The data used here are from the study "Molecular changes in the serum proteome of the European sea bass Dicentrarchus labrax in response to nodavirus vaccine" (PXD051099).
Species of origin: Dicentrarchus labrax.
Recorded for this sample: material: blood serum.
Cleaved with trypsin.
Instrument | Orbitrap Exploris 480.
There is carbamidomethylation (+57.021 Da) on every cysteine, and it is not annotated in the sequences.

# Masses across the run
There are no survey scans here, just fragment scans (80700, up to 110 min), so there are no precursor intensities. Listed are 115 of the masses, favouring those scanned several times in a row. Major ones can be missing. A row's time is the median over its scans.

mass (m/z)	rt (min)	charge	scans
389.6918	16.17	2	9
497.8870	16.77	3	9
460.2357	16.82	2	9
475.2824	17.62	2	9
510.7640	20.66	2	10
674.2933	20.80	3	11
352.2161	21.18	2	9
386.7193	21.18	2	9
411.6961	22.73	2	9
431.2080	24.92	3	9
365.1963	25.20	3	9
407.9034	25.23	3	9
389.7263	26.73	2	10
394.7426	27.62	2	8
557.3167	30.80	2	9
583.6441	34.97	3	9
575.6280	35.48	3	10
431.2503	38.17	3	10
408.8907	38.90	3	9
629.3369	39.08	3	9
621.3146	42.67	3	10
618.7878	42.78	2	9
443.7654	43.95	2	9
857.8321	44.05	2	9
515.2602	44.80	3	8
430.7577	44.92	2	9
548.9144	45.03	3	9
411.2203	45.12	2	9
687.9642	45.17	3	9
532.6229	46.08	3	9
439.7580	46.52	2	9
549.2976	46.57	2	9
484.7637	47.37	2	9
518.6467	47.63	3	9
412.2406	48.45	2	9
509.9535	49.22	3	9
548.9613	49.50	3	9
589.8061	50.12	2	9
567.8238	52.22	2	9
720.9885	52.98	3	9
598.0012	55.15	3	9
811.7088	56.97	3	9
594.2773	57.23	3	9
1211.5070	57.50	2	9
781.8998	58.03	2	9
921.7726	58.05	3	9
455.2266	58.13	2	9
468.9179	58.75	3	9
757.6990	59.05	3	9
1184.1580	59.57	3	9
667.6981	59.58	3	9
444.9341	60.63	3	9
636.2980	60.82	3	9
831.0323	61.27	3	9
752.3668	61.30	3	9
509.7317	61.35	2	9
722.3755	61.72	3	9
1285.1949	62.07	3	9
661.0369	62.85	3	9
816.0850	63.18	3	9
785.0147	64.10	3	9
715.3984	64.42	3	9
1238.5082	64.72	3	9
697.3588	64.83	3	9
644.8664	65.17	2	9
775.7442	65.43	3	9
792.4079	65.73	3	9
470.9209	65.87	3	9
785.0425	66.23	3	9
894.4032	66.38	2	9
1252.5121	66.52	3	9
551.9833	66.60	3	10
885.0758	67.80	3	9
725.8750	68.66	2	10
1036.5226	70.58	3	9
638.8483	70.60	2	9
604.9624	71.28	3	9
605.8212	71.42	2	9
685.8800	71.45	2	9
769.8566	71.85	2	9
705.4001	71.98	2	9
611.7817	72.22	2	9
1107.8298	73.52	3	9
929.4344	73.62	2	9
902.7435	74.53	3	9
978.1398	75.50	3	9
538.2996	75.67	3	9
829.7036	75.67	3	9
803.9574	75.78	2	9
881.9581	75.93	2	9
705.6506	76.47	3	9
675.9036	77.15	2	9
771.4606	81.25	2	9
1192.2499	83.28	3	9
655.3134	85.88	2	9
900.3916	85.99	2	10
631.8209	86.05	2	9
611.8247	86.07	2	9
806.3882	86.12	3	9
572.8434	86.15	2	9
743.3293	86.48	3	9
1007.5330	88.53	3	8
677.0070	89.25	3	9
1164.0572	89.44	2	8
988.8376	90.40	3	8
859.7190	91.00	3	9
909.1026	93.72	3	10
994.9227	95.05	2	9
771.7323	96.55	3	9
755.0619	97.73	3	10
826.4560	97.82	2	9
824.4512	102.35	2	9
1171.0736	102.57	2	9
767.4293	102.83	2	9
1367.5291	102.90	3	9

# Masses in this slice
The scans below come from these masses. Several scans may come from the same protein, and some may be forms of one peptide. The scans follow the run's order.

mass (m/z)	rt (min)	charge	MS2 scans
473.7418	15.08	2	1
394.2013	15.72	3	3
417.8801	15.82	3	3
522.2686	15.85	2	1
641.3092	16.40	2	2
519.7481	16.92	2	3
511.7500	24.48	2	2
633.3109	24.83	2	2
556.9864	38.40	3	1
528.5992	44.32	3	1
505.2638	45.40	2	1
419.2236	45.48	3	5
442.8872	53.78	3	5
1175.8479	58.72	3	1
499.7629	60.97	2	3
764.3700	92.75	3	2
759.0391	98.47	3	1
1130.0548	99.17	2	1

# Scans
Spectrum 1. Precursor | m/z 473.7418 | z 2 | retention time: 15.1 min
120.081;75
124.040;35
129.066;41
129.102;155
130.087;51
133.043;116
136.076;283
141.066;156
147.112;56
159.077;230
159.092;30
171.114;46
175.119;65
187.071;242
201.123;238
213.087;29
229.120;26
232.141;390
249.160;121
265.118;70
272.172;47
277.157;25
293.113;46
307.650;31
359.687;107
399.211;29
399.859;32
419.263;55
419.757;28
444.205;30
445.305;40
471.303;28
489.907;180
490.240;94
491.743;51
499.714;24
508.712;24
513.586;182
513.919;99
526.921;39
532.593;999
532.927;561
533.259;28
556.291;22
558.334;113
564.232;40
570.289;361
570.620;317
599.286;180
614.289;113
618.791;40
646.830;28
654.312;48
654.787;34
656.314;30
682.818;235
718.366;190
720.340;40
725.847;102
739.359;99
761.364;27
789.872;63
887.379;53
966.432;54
Putative peptide: DICSAKPR (confidence 75%)
Matched peaks:
imm(C(cam)): 133.043
y_1: 175.119
a_2: 201.123
b_2: 229.120
y_2: 272.172
y_6++: 359.687
y_4: 471.303
y_5: 558.334
y_6: 718.366

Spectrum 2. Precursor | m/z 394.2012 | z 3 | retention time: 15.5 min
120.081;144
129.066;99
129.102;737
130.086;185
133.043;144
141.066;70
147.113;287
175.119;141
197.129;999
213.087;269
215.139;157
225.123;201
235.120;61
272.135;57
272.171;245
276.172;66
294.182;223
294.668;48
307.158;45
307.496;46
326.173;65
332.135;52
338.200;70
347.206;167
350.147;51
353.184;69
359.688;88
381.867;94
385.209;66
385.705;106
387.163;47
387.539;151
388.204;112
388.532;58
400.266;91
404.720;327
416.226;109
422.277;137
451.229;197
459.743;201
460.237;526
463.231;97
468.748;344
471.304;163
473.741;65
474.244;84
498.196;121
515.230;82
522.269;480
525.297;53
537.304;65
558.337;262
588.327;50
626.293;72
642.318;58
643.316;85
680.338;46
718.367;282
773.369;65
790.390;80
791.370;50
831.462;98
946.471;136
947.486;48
Putative peptide: HPDICSAKPR (confidence 99%)
Matched peaks:
imm(C(cam)): 133.043
y_1: 175.119
b_2: 235.120
y_2: 272.171
int PDI: 326.173
b_3-H2O: 332.135
b_3: 350.147
y_6++: 359.688
y_3: 400.266
y_7++: 416.226
b_4: 463.231
y_4: 471.304
y_8++: 473.741
y_9++: 522.269
y_5: 558.337
y_6: 718.367
y_8: 946.471

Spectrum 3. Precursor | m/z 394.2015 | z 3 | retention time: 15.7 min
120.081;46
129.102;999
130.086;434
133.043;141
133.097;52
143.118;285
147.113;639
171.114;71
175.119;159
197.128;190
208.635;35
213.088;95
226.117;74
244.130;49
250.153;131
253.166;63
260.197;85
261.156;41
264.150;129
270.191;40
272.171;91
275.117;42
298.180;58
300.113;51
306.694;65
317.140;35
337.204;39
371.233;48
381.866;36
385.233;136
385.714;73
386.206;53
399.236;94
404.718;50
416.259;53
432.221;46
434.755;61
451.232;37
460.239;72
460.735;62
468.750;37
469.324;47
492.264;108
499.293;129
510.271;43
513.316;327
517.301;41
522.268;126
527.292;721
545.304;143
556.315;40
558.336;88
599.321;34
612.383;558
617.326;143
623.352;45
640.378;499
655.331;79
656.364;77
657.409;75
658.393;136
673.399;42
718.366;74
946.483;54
Same precursor as scan 2 and at about the same time. The peaks in common include that scan's y_1, y_2, y_5, y_6, y_8 and y_9++.
Putative peptide: HPDICSAKPR (confidence 65%)
Matched peaks:
imm(C(cam)): 133.043
y_1: 175.119
y_2: 272.171
y_9++: 522.268
y_5: 558.336
y_6: 718.366
y_8: 946.483

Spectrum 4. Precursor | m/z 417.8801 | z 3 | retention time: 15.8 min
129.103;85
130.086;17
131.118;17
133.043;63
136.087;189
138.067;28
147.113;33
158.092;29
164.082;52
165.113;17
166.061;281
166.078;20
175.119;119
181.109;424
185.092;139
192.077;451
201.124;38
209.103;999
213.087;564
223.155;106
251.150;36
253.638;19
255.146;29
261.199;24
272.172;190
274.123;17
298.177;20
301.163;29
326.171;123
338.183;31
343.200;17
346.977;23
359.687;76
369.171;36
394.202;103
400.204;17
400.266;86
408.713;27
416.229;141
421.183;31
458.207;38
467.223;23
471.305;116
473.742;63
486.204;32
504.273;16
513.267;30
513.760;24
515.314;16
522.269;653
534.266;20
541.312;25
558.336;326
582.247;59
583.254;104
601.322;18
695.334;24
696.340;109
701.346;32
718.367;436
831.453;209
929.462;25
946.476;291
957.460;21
Relative to scan 2, the neutral mass is about 71.04 Da heavier. Shared peaks include that scan's y_4, y_5, y_6, y_6++, y_7++, y_8, y_8++ and y_9++. Shifted by that mass: scan 2's b_3 to 421.183 (b_4 here), b_4 to 534.266 (b_5 here).
Putative peptide: AHPDICSAKPR (confidence 99%)
Matched peaks:
imm(C(cam)): 133.043
y_1-NH3: 158.092
y_1: 175.119
a_2: 181.109
int PD-CO: 185.092
b_2: 209.103
int PD: 213.087
y_2-NH3: 255.146
y_2: 272.172
int IC: 274.123
int PDI: 326.171
y_6++: 359.687
y_10+++: 394.202
y_3: 400.266
y_7++: 416.229
b_4: 421.183
y_4: 471.305
y_8++: 473.742
int PDIC: 486.204
y_9-H2O++: 513.267
y_9-NH3++: 513.760
y_9++: 522.269
b_5: 534.266
y_5-NH3: 541.312
y_5: 558.336
y_6-NH3: 701.346
y_6: 718.367
y_7: 831.453
y_8: 946.476

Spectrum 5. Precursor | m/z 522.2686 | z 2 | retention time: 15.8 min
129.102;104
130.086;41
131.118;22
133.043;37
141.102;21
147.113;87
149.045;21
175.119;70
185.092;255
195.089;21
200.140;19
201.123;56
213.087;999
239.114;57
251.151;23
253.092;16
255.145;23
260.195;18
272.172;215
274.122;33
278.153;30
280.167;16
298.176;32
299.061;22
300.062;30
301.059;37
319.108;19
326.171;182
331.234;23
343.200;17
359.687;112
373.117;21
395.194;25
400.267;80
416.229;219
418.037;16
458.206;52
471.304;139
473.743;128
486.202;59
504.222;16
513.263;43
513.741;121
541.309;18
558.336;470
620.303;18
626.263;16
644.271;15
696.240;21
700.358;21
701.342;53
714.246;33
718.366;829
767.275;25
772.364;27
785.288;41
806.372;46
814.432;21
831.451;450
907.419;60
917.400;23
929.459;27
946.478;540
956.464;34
Relative to scan 2, the neutral mass is about 137.06 Da lighter. The peaks in common include scan 2's y_3, y_4, y_5, y_6, y_6++, y_7++, y_8 and y_8++. Shifted by that mass: that scan's b_3 to 213.087 (b_2 here), b_4 to 326.171 (b_3 here).
Putative peptide: PDICSAKPR (confidence 99%)
Matched peaks:
imm(C(cam)): 133.043
y_1: 175.119
a_2: 185.092
int AK: 200.140
b_2: 213.087
y_2-NH3: 255.145
y_2: 272.172
int IC: 274.122
a_3: 298.176
int CSA: 319.108
b_3: 326.171
y_6++: 359.687
y_3: 400.267
y_7++: 416.229
a_4: 458.206
y_4: 471.304
y_8++: 473.743
b_4: 486.202
prec-H2O++: 513.263
y_5-NH3: 541.309
y_5: 558.336
b_6-H2O: 626.263
b_6: 644.271
y_6-H2O: 700.358
y_6-NH3: 701.342
y_6: 718.366
b_7: 772.364
y_7-NH3: 814.432
y_7: 831.451
y_8-NH3: 929.459
y_8: 946.478

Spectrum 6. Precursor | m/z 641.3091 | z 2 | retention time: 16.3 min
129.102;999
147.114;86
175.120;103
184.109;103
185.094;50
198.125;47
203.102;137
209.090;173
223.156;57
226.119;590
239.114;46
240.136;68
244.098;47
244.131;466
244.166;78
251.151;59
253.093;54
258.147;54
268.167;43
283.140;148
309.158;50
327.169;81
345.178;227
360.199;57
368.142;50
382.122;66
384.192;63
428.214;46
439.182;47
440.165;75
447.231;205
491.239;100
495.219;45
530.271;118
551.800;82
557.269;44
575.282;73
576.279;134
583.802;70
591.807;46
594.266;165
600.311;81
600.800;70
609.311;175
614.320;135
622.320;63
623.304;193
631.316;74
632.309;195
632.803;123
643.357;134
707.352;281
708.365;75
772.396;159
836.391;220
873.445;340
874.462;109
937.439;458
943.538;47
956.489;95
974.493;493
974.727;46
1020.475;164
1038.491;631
Putative peptide: DKTTELM(ox)SANR (confidence 99%)
Matched peaks:
y_1: 175.120
int TT-H2O: 185.094
int TT: 203.102
b_2-H2O: 226.119
b_2: 244.131
b_3-H2O: 327.169
b_3: 345.178
y_3: 360.199
b_4-H2O: 428.214
y_4: 447.231
y_5-CH4SO: 530.271
y_10-CH4SO++: 551.800
y_10-NH3++: 575.282
y_10++: 583.802
y_5: 594.266
prec-CH4SO++: 609.311
prec-H2O++: 632.309
prec-NH3++: 632.803
y_6-CH4SO: 643.357
y_6: 707.352
y_7-CH4SO: 772.396
y_7: 836.391
y_8-CH4SO: 873.445
y_8: 937.439
y_9-CH4SO: 974.493
y_9-H2O: 1020.475
y_9: 1038.491

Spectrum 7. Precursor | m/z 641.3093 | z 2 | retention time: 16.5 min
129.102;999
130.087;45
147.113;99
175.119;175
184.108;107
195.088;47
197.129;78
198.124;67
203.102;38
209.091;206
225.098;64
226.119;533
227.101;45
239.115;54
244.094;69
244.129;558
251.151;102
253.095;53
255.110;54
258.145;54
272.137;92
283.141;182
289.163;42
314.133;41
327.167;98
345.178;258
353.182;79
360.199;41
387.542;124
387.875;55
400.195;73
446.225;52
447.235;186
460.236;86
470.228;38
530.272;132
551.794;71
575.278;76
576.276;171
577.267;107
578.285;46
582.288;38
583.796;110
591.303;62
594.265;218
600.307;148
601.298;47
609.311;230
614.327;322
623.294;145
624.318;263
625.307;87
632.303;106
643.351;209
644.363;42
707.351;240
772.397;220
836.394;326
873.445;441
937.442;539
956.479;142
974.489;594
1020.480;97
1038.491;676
The same precursor as scan 6 and at about the same time. The peaks in common include scan 6's y_3, y_4, y_5, y_6, y_7, y_8, y_9 and y_10++.
Putative peptide: DKTTELM(ox)SANR (confidence 99%)
Matched peaks:
y_1: 175.119
int TT: 203.102
b_2-H2O: 226.119
b_2-NH3: 227.101
b_2: 244.129
y_2-NH3: 272.137
y_2: 289.163
b_3-H2O: 327.167
b_3: 345.178
y_3: 360.199
b_4: 446.225
y_4: 447.235
y_5-CH4SO: 530.272
y_10-CH4SO++: 551.794
y_10++: 583.796
y_5: 594.265
prec-CH4SO++: 609.311
prec-H2O++: 632.303
y_6-CH4SO: 643.351
y_6: 707.351
y_7-CH4SO: 772.397
y_7: 836.394
y_8-CH4SO: 873.445
y_8: 937.442
y_9-CH4SO: 974.489
y_9-H2O: 1020.480
y_9: 1038.491

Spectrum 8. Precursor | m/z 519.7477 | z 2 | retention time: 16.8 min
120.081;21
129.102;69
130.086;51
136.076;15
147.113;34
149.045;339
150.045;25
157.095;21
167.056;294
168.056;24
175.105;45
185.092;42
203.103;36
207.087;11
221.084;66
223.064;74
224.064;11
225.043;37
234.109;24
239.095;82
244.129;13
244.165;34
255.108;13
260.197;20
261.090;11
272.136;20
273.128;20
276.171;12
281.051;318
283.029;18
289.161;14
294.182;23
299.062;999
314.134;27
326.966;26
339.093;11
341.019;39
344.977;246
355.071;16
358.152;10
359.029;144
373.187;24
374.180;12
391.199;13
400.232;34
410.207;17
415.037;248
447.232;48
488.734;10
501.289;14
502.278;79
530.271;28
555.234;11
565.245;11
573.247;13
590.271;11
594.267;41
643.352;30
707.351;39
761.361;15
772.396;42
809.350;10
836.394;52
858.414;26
Relative to scan 6, this peptide measures about 243.12 Da lighter. Recurring here: that scan's y_4, y_5, y_6 and y_7.
Putative peptide: TTELM(ox)SANR (confidence 90%)
Matched peaks:
b_2-H2O: 185.092
b_2: 203.103
y_2-NH3: 272.136
y_2: 289.161
b_3-H2O: 314.134
y_4: 447.232
y_5-CH4SO: 530.271
y_5: 594.267
y_6-CH4SO: 643.352
y_6: 707.351
y_7-CH4SO: 772.396
y_7: 836.394

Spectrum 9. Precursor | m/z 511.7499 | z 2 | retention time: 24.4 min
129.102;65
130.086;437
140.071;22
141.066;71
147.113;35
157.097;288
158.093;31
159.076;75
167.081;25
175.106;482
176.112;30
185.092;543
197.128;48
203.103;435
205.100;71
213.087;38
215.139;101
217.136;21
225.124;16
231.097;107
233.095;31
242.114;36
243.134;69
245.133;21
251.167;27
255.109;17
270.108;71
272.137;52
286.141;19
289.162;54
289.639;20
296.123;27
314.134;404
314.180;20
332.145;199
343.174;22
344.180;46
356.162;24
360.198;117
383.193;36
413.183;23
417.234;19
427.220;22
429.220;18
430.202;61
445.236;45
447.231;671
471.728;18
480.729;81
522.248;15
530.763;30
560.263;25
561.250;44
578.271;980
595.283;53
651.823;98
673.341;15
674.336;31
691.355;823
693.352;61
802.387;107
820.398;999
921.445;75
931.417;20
Compared with scan 8, the neutral mass is about 16.00 Da lighter. Shared peaks include that scan's b_2, y_2 and y_4. Moved by the same mass: that scan's y_5 to 578.271, y_6 to 691.355, y_7 to 820.398.
Putative peptide: TTELMSANR (confidence 99%)
Matched peaks:
int SA-H2O: 141.066
y_1-NH3: 158.093
int SA: 159.076
a_2: 175.106
a_2 isotope: 176.112
b_2-H2O: 185.092
b_2: 203.103
int TE-H2O: 213.087
int EL-CO: 215.139
int LM-CO: 217.136
int EL-H2O: 225.124
int TE: 231.097
int EL: 243.134
int LM: 245.133
y_2-NH3: 272.137
y_2: 289.162
y_5++: 289.639
b_3-H2O: 314.134
b_3: 332.145
y_3-NH3: 343.174
int TEL: 344.180
y_3: 360.198
b_4-H2O: 427.220
y_4-H2O: 429.220
y_4-NH3: 430.202
y_4: 447.231
y_5-H2O: 560.263
y_5-NH3: 561.250
y_5: 578.271
y_6-H2O: 673.341
y_6-NH3: 674.336
y_6: 691.355
y_7-H2O: 802.387
y_7: 820.398
y_8: 921.445

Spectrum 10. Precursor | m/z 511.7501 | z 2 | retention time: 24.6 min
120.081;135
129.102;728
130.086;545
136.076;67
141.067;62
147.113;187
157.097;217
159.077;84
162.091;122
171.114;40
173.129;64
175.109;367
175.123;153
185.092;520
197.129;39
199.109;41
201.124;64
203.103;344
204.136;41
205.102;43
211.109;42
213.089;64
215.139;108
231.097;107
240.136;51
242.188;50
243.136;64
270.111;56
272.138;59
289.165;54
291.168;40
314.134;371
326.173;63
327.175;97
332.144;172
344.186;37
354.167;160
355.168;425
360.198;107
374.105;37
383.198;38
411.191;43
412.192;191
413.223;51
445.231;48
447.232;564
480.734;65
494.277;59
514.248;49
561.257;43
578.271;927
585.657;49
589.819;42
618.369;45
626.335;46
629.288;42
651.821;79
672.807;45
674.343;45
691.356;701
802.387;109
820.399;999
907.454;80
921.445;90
The same precursor as scan 9 and at about the same time. The peaks in common include that scan's b_3, y_2, y_3, y_4, y_5, y_6, y_7 and y_8.
Putative peptide: TTELMSANR (confidence 99%)
Matched peaks:
int SA-H2O: 141.067
int SA: 159.077
a_2: 175.109
b_2-H2O: 185.092
b_2: 203.103
int TE-H2O: 213.089
int EL-CO: 215.139
int TE: 231.097
int EL: 243.136
y_2-NH3: 272.138
y_2: 289.165
b_3-H2O: 314.134
b_3: 332.144
y_3: 360.198
b_4: 445.231
y_4: 447.232
y_5: 578.271
y_6: 691.356
y_7-H2O: 802.387
y_7: 820.399
y_8: 921.445

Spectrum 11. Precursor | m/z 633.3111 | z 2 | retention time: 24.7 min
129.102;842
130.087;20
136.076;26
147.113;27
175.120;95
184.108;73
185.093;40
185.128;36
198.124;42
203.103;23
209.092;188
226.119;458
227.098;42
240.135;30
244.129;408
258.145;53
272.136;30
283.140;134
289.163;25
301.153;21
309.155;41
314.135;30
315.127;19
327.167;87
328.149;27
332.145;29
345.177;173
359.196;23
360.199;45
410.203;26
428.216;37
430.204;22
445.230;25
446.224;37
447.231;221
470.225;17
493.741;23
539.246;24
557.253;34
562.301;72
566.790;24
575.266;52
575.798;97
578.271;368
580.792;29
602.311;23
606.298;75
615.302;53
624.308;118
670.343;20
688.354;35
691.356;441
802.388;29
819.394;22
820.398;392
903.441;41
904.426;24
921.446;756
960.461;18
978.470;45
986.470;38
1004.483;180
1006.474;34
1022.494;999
Compared with scan 6, this peptide measures about 16.00 Da lighter. Shared peaks include that scan's b_2, b_3, y_1, y_3 and y_4. Moved by the same mass: scan 6's y_5 to 578.271, y_6 to 691.356, y_7 to 820.398, y_8 to 921.446, y_9 to 1022.494.
Putative peptide: DKTTELMSANR (confidence 99%)
Matched peaks:
y_1: 175.120
int TT-H2O: 185.093
int TT: 203.103
b_2-H2O: 226.119
b_2: 244.129
y_2-NH3: 272.136
y_2: 289.163
int TTE-H2O: 314.135
b_3-H2O: 327.167
b_3-NH3: 328.149
int TTE: 332.145
b_3: 345.177
y_3: 360.199
b_7++: 410.203
b_4-H2O: 428.216
y_4-NH3: 430.204
int TTEL: 445.230
b_4: 446.224
y_4: 447.231
b_5-H2O: 557.253
y_10-H2O++: 566.790
b_5: 575.266
y_10++: 575.798
y_5: 578.271
prec-H2O++: 624.308
b_6-H2O: 670.343
b_6: 688.354
y_6: 691.356
y_7-H2O: 802.388
b_7: 819.394
y_7: 820.398
y_8-H2O: 903.441
y_8-NH3: 904.426
y_8: 921.446
y_9-H2O: 1004.483
y_9: 1022.494

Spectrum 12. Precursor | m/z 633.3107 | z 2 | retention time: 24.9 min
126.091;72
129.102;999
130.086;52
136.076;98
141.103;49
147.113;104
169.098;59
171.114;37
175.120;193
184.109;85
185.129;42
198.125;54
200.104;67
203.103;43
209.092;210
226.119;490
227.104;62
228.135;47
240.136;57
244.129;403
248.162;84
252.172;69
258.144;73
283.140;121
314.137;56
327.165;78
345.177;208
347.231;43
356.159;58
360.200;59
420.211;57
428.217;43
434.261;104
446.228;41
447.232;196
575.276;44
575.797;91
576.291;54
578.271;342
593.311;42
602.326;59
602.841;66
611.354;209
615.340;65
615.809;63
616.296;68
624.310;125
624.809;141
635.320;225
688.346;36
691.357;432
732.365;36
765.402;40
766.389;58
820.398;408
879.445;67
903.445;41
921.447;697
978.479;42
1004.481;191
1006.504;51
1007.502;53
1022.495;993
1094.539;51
The same precursor as scan 11 and at about the same time. Shared peaks include that scan's y_3, y_4, y_5, y_6, y_7, y_8, y_9 and y_10++.
Putative peptide: DKTTELMSANR (confidence 99%)
Matched peaks:
y_1: 175.120
int TT: 203.103
b_2-H2O: 226.119
b_2-NH3: 227.104
b_2: 244.129
b_3-H2O: 327.165
b_3: 345.177
y_3: 360.200
b_4-H2O: 428.217
b_4: 446.228
y_4: 447.232
y_10++: 575.797
y_5: 578.271
prec-H2O++: 624.310
prec-H2O++ isotope: 624.809
b_6: 688.346
y_6: 691.357
y_7: 820.398
y_8-H2O: 903.445
y_8: 921.447
y_9-H2O: 1004.481
y_9: 1022.495

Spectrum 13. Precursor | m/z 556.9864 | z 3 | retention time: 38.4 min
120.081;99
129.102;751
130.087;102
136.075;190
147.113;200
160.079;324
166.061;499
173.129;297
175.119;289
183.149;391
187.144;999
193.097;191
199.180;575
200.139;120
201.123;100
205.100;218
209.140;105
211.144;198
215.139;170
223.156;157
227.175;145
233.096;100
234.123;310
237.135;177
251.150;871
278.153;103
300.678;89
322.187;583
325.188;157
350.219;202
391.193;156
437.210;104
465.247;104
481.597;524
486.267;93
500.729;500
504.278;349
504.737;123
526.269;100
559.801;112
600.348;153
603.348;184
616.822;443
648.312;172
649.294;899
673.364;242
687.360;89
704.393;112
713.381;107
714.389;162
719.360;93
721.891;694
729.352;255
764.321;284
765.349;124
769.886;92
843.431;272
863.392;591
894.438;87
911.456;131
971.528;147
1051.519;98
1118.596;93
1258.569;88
Putative peptide: LLPLNFKENPEKAR (confidence 99%)
Matched peaks:
imm(F): 120.081
y_1: 175.119
a_2: 199.180
b_2: 227.175
y_5++: 300.678
int PLN: 325.188
y_12+++: 481.597
y_8++: 486.267
y_9++: 559.801
y_5: 600.348
y_10++: 616.822
y_11++: 673.364
y_12-NH3++: 713.381
y_6: 714.389
y_12++: 721.891
y_7: 843.431
y_8: 971.528
y_9: 1118.596
Looks chimeric with: TIAKYEM(ox)DTVLSER [z=3] - b_2 215.139, y_3 391.193, y_4 504.278, y_5 603.348, y_6 704.393, y_10 1258.569

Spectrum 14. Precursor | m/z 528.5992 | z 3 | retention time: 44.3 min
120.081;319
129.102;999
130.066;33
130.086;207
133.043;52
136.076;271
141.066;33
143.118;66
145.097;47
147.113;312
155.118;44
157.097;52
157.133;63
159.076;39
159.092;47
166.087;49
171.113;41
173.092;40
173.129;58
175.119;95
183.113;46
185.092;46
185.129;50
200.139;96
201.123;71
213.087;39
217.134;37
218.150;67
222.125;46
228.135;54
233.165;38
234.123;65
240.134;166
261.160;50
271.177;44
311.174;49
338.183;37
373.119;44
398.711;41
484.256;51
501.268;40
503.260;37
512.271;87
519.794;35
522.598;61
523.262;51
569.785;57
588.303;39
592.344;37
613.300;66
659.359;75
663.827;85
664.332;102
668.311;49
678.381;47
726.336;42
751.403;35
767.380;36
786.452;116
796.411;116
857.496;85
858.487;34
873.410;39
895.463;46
Putative peptide: EKTSDQVHFFFAK (confidence 99%)
Matched peaks:
imm(F): 120.081
y_1-H2O: 129.102
y_1-NH3: 130.086
y_1: 147.113
y_3++: 183.113
y_2-H2O: 200.139
y_2-NH3: 201.123
y_2: 218.150
b_2-H2O: 240.134
y_6++: 398.711
y_8++: 512.271
prec-H2O+++: 522.598
y_9++: 569.785
y_10++: 613.300
y_5: 659.359
y_11++: 663.827
y_11++ isotope: 664.332
y_6: 796.411

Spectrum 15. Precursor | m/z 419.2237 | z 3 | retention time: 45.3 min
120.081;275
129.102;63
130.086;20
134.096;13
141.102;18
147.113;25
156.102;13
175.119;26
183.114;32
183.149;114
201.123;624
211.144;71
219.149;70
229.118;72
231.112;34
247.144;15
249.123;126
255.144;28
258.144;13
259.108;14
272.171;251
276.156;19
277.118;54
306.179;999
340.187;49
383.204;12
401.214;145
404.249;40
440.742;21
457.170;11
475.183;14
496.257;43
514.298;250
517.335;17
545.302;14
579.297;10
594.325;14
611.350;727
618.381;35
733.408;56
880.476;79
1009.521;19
Putative peptide: VFEFDTIKEK (confidence 99%)
Matched peaks:
imm(F): 120.081
y_1-H2O: 129.102
y_1-NH3: 130.086
y_1: 147.113
a_2: 219.149
b_2: 247.144
y_2-H2O: 258.144
y_2: 276.156
y_3: 404.249
y_7++: 440.742
y_8-H2O++: 496.257
y_4: 517.335
y_5: 618.381
y_6: 733.408
y_7: 880.476
y_8: 1009.521

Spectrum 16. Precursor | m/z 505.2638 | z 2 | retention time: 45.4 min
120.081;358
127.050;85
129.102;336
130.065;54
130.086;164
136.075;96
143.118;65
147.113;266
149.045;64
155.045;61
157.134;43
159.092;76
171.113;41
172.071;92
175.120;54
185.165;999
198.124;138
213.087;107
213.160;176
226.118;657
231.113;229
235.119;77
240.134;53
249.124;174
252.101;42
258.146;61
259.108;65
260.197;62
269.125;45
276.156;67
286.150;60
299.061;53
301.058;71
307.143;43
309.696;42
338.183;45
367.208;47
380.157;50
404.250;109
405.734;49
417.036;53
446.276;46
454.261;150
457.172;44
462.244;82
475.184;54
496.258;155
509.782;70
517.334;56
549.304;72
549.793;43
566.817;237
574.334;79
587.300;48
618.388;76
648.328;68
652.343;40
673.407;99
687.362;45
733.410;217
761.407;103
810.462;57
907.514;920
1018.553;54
Compared with scan 15, this peptide measures about 246.14 Da lighter. The peaks in common include scan 15's y_1, y_2, y_3, y_4, y_5 and y_6.
Putative peptide: EFDTIKEK (confidence 99%)
Matched peaks:
imm(F): 120.081
y_1-H2O: 129.102
y_1-NH3: 130.086
y_1: 147.113
a_2: 249.124
y_2-H2O: 258.146
b_2-H2O: 259.108
y_2: 276.156
y_5++: 309.696
y_6++: 367.208
y_3: 404.250
b_4-H2O: 475.184
prec-H2O++: 496.258
y_4: 517.334
y_5: 618.388
y_6: 733.410

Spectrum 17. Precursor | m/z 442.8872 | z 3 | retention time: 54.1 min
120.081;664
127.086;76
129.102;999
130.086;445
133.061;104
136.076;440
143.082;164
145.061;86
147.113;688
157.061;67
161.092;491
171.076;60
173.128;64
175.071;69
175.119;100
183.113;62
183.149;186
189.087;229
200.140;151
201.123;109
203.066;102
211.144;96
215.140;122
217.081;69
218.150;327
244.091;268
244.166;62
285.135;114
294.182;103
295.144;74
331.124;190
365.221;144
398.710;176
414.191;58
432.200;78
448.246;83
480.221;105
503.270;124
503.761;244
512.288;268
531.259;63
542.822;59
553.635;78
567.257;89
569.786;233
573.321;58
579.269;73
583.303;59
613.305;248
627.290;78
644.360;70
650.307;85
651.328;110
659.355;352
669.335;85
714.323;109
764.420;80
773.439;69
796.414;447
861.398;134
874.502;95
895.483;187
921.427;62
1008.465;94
Against scan 14, the neutral mass is about 257.14 Da lighter. Recurring here: that scan's y_1, y_2, y_3++, y_5, y_6, y_6++, y_9++ and y_10++.
Putative peptide: TSDQVHFFFAK (confidence 99%)
Matched peaks:
imm(F): 120.081
y_1-H2O: 129.102
y_1-NH3: 130.086
y_1: 147.113
a_2: 161.092
b_2-H2O: 171.076
int SD-CO: 175.071
y_3++: 183.113
b_2: 189.087
y_2-H2O: 200.140
y_2-NH3: 201.123
int SD: 203.066
y_2: 218.150
int DQ: 244.091
int HF: 285.135
int FF: 295.144
int SDQ: 331.124
y_3: 365.221
y_6++: 398.710
int HFF: 432.200
y_7++: 448.246
int DQVH: 480.221
y_8-NH3++: 503.761
y_4: 512.288
y_9++: 569.786
int HFFF: 579.269
y_10++: 613.305
y_5: 659.355
y_6: 796.414
y_7: 895.483

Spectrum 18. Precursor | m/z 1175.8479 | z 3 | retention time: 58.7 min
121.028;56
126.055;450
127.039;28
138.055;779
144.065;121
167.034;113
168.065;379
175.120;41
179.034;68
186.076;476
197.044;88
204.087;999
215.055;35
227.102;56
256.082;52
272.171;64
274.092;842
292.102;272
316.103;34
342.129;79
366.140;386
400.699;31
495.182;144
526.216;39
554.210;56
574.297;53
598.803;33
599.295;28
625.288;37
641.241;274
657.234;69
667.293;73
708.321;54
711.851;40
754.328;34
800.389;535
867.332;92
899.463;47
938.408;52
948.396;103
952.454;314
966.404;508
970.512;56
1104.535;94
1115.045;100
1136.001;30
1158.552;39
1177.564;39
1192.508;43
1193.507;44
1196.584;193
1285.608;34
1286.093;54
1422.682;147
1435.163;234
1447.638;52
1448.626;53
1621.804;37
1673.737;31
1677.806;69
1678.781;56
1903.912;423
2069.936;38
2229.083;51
Putative peptide: SPDPEDPEVPEGPTPEPEAVPESTNPR with O-linked sugar of composition HexNAc1Hex1NeuAc1 (+656.228 Da); the site is not settled (confidence 90%)
Matched peaks:
ox HexNAc fragment: 138.055
ox HexNAc fragment: 144.065
ox HexNAc-2H2O: 168.065
y_1: 175.120
ox HexNAc-H2O: 186.076
ox HexNAc: 204.087
int PE: 227.102
y_2: 272.171
ox NeuAc-H2O: 274.092
ox NeuAc: 292.102
int DPE: 342.129
ox HexHexNAc: 366.140
y_7++: 400.699
b_5: 526.216
int PDPED: 554.210
y_5: 574.297
y_11++: 598.803
b_6: 641.241
ox HexHexNAcNeuAc: 657.234
int PEDPEV: 667.293
y_13++: 711.851
y_7: 800.389
b_8: 867.332
y_8: 899.463
a_9: 938.408
b_9-H2O: 948.396
y_18++: 952.454
b_9: 966.404
y_9: 970.512
y_21++: 1115.045
b_11: 1192.508
b_11 isotope: 1193.507
y_11: 1196.584
y_24++: 1285.608
y_13: 1422.682
Y0++: 1435.163
b_14: 1447.638
b_16: 1673.737
y_16: 1677.806
y_18: 1903.912
b_20: 2069.936
y_21: 2229.083

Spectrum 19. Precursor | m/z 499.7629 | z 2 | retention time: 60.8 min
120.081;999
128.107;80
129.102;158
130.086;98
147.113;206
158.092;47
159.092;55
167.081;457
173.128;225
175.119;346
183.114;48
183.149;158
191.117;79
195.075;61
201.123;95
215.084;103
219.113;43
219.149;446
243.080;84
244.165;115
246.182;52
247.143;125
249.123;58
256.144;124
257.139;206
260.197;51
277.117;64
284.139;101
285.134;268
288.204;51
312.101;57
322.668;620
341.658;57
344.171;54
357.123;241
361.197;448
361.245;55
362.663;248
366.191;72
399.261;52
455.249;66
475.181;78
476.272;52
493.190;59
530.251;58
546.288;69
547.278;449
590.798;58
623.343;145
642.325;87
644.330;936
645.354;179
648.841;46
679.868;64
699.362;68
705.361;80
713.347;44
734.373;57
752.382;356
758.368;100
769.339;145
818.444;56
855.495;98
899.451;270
Relative to scan 15, the neutral mass is about 257.14 Da lighter. Recurring here: scan 15's b_2 and y_1. Moved by the same mass: scan 15's y_4 to 260.197 (y_2 here), y_5 to 361.245 (y_3 here), y_6 to 476.272 (y_4 here), y_7 to 623.343 (y_5 here), y_8 to 752.382 (y_6 here).
Putative peptide: VFEFDTIK (confidence 99%)
Matched peaks:
imm(F): 120.081
y_1-H2O: 129.102
y_1-NH3: 130.086
y_1: 147.113
a_2: 219.149
b_2: 247.143
y_2: 260.197
y_3: 361.245
y_4: 476.272
int EFDT: 493.190
y_5: 623.343
y_6-H2O: 734.373
y_6: 752.382
y_7: 899.451

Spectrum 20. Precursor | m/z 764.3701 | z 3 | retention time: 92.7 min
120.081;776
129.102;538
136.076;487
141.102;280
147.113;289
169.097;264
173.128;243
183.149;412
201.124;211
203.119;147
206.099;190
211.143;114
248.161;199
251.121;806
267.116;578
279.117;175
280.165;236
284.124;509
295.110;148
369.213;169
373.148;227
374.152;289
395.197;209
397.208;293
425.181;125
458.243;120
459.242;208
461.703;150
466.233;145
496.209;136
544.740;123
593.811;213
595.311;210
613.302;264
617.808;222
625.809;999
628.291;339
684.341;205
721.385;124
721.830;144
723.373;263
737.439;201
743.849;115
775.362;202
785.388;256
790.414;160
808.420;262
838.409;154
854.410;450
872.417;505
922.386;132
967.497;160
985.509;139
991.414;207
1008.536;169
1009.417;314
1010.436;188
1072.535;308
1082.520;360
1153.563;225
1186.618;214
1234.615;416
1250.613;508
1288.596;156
Putative peptide: TPDSNIFM(ox)SPISISTAFAM(ox)TK (confidence 99%)
Matched peaks:
imm(F): 120.081
y_1-H2O: 129.102
y_1: 147.113
y_2: 248.161
y_3: 395.197
y_4: 466.233
y_5: 613.302
b_6: 628.291
y_6: 684.341
y_7-CH4SO: 721.385
b_7: 775.362
y_7: 785.388
y_8-CH4SO: 808.420
y_8-H2O: 854.410
y_8: 872.417
y_9-H2O: 967.497
y_9: 985.509
b_9-H2O: 991.414
y_10-CH4SO: 1008.536
y_10: 1072.535
b_12-H2O: 1288.596
Looks chimeric with: MFPADLMQSLM(ox)TK [z=2] - b_2 279.117, y_5 595.311, y_6 723.373, y_9 1082.520, y_10 1153.563, y_11 1250.613

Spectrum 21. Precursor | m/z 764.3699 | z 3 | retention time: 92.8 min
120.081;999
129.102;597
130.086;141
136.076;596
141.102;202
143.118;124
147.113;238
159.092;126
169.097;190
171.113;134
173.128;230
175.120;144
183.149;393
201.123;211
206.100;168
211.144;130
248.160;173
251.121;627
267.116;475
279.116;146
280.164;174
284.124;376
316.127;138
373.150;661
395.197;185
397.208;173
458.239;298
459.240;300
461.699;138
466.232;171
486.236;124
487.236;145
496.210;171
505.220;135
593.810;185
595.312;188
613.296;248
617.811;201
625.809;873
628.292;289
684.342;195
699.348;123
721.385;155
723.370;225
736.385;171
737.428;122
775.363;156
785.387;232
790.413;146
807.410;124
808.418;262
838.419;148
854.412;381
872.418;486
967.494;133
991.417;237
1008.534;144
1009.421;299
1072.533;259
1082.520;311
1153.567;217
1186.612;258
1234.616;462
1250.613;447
Same precursor as scan 20 and at about the same time. Recurring here: scan 20's y_2, y_3, y_4, y_5, y_6, y_7, y_8 and y_10.
Putative peptide: TPDSNIFM(ox)SPISISTAFAM(ox)TK (confidence 99%)
Matched peaks:
imm(F): 120.081
y_1-H2O: 129.102
y_1-NH3: 130.086
y_1: 147.113
a_2: 171.113
y_2: 248.160
y_3: 395.197
y_4: 466.232
y_5: 613.296
b_6: 628.292
y_6: 684.342
y_7-CH4SO: 721.385
b_7: 775.363
y_7: 785.387
y_8-CH4SO: 808.418
y_8-H2O: 854.412
y_8: 872.418
y_9-H2O: 967.494
b_9-H2O: 991.417
y_10-CH4SO: 1008.534
b_9: 1009.421
y_10: 1072.533
Looks chimeric with: MFPADLMQSLM(ox)TK [z=2] - b_2 279.116, y_5 595.312, y_6 723.370, y_9 1082.520, y_11 1250.613

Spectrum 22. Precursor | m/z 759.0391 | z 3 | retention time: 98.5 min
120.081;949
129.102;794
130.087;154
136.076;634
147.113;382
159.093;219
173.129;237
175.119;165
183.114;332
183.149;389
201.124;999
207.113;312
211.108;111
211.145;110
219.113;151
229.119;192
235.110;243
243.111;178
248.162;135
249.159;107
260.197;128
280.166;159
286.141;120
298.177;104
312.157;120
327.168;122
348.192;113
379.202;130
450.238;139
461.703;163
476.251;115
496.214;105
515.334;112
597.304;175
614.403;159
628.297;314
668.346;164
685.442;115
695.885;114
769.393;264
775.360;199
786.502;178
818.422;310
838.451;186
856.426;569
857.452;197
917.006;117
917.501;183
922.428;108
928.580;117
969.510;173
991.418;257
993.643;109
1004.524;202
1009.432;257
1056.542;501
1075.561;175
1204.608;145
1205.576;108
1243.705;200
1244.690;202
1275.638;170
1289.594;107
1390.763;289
Compared with scan 21, the neutral mass is about 15.99 Da lighter. Shared peaks include that scan's b_6, b_7, b_9, y_1 and y_2. Shifted by that mass: scan 21's y_3 to 379.202, y_4 to 450.238, y_5 to 597.304, y_6 to 668.346, y_7 to 769.393.
Putative peptide: TPDSNIFM(ox)SPISISTAFAMTK (confidence 99%)
Matched peaks:
imm(F): 120.081
y_1-H2O: 129.102
y_1-NH3: 130.087
y_1: 147.113
y_2: 248.162
int SPI-H2O: 280.166
a_3: 286.141
int SPI: 298.177
y_3: 379.202
y_4: 450.238
y_9-H2O++: 476.251
y_5: 597.304
b_6: 628.297
y_6: 668.346
y_7: 769.393
b_7: 775.360
y_8: 856.426
y_9: 969.510
b_9-H2O: 991.418
b_9: 1009.432
y_10: 1056.542

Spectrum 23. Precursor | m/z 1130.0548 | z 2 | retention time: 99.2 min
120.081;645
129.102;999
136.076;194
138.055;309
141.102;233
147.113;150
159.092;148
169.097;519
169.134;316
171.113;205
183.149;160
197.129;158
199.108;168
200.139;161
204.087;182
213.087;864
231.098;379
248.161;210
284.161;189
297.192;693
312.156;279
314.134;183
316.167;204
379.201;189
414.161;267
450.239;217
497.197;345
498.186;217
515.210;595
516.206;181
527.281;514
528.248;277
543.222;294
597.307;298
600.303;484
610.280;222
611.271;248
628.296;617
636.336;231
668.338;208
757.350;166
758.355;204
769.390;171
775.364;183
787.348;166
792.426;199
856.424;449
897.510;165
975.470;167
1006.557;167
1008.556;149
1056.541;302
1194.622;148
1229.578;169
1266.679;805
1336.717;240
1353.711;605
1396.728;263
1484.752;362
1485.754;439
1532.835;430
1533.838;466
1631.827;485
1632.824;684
Against scan 22, the neutral mass is about 16.00 Da lighter. Shared peaks include scan 22's y_1, y_2, y_3, y_4, y_5, y_7, y_8 and y_10.
Putative peptide: TPDSNIFMSPISISTAFAMTK (confidence 99%)
Matched peaks:
imm(F): 120.081
y_1-H2O: 129.102
y_1: 147.113
a_2: 171.113
b_2: 199.108
int PD: 213.087
y_2: 248.161
b_3: 314.134
y_3: 379.201
int PDSN: 414.161
y_4: 450.239
b_5-H2O: 497.197
b_5-NH3: 498.186
b_5: 515.210
y_5: 597.307
a_6: 600.303
b_6-H2O: 610.280
b_6-NH3: 611.271
b_6: 628.296
b_7-H2O: 757.350
y_7: 769.390
b_7: 775.364
y_8: 856.424
y_10: 1056.541
y_12: 1266.679
y_13: 1353.711
y_14: 1484.752
y_14 isotope: 1485.754
y_15: 1631.827
y_15 isotope: 1632.824

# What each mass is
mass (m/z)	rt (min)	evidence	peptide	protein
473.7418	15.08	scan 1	DICSAKPR (uncertain)	serpinc1, if the peptide is right
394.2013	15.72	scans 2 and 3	HPDICSAKPR	serpinc1
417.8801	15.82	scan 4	AHPDICSAKPR	serpinc1
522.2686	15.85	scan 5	PDICSAKPR	serpinc1
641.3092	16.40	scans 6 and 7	DKTTELM(ox)SANR	serpinc1
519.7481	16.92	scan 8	TTELM(ox)SANR	serpinc1
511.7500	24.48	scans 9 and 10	TTELMSANR	serpinc1
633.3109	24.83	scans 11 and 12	DKTTELMSANR	serpinc1
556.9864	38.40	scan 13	LLPLNFKENPEKAR	serpinc1
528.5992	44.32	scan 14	EKTSDQVHFFFAK	serpinc1
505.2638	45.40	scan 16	EFDTIKEK	serpinc1
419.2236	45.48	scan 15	VFEFDTIKEK	serpinc1
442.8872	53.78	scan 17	TSDQVHFFFAK	serpinc1
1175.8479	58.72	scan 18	SPDPEDPEVPEGPTPEPEAVPESTNPR + O-linked sugar of composition HexNAc1Hex1NeuAc1 (+656.228 Da) (site open)	serpinc1
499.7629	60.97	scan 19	VFEFDTIK	serpinc1
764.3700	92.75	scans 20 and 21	TPDSNIFM(ox)SPISISTAFAM(ox)TK	serpinc1
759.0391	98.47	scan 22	TPDSNIFM(ox)SPISISTAFAMTK	serpinc1
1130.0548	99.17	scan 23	TPDSNIFMSPISISTAFAMTK	serpinc1

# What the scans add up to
- Scans 2, 4, 5, 6, 7, 8, 9, 10, 11, 12, 13, 14, 15, 16, 17, 18, 19, 20, 21, 22 and 23: 13 peptides of Antithrombin-III (serpinc1, A0A8P4GC31). These scans cover residues 19-29, 41-67, 91-111, 125-145, 155-165 and 190-203 of its 453 residues. Scans 1 and 3 may belong here too.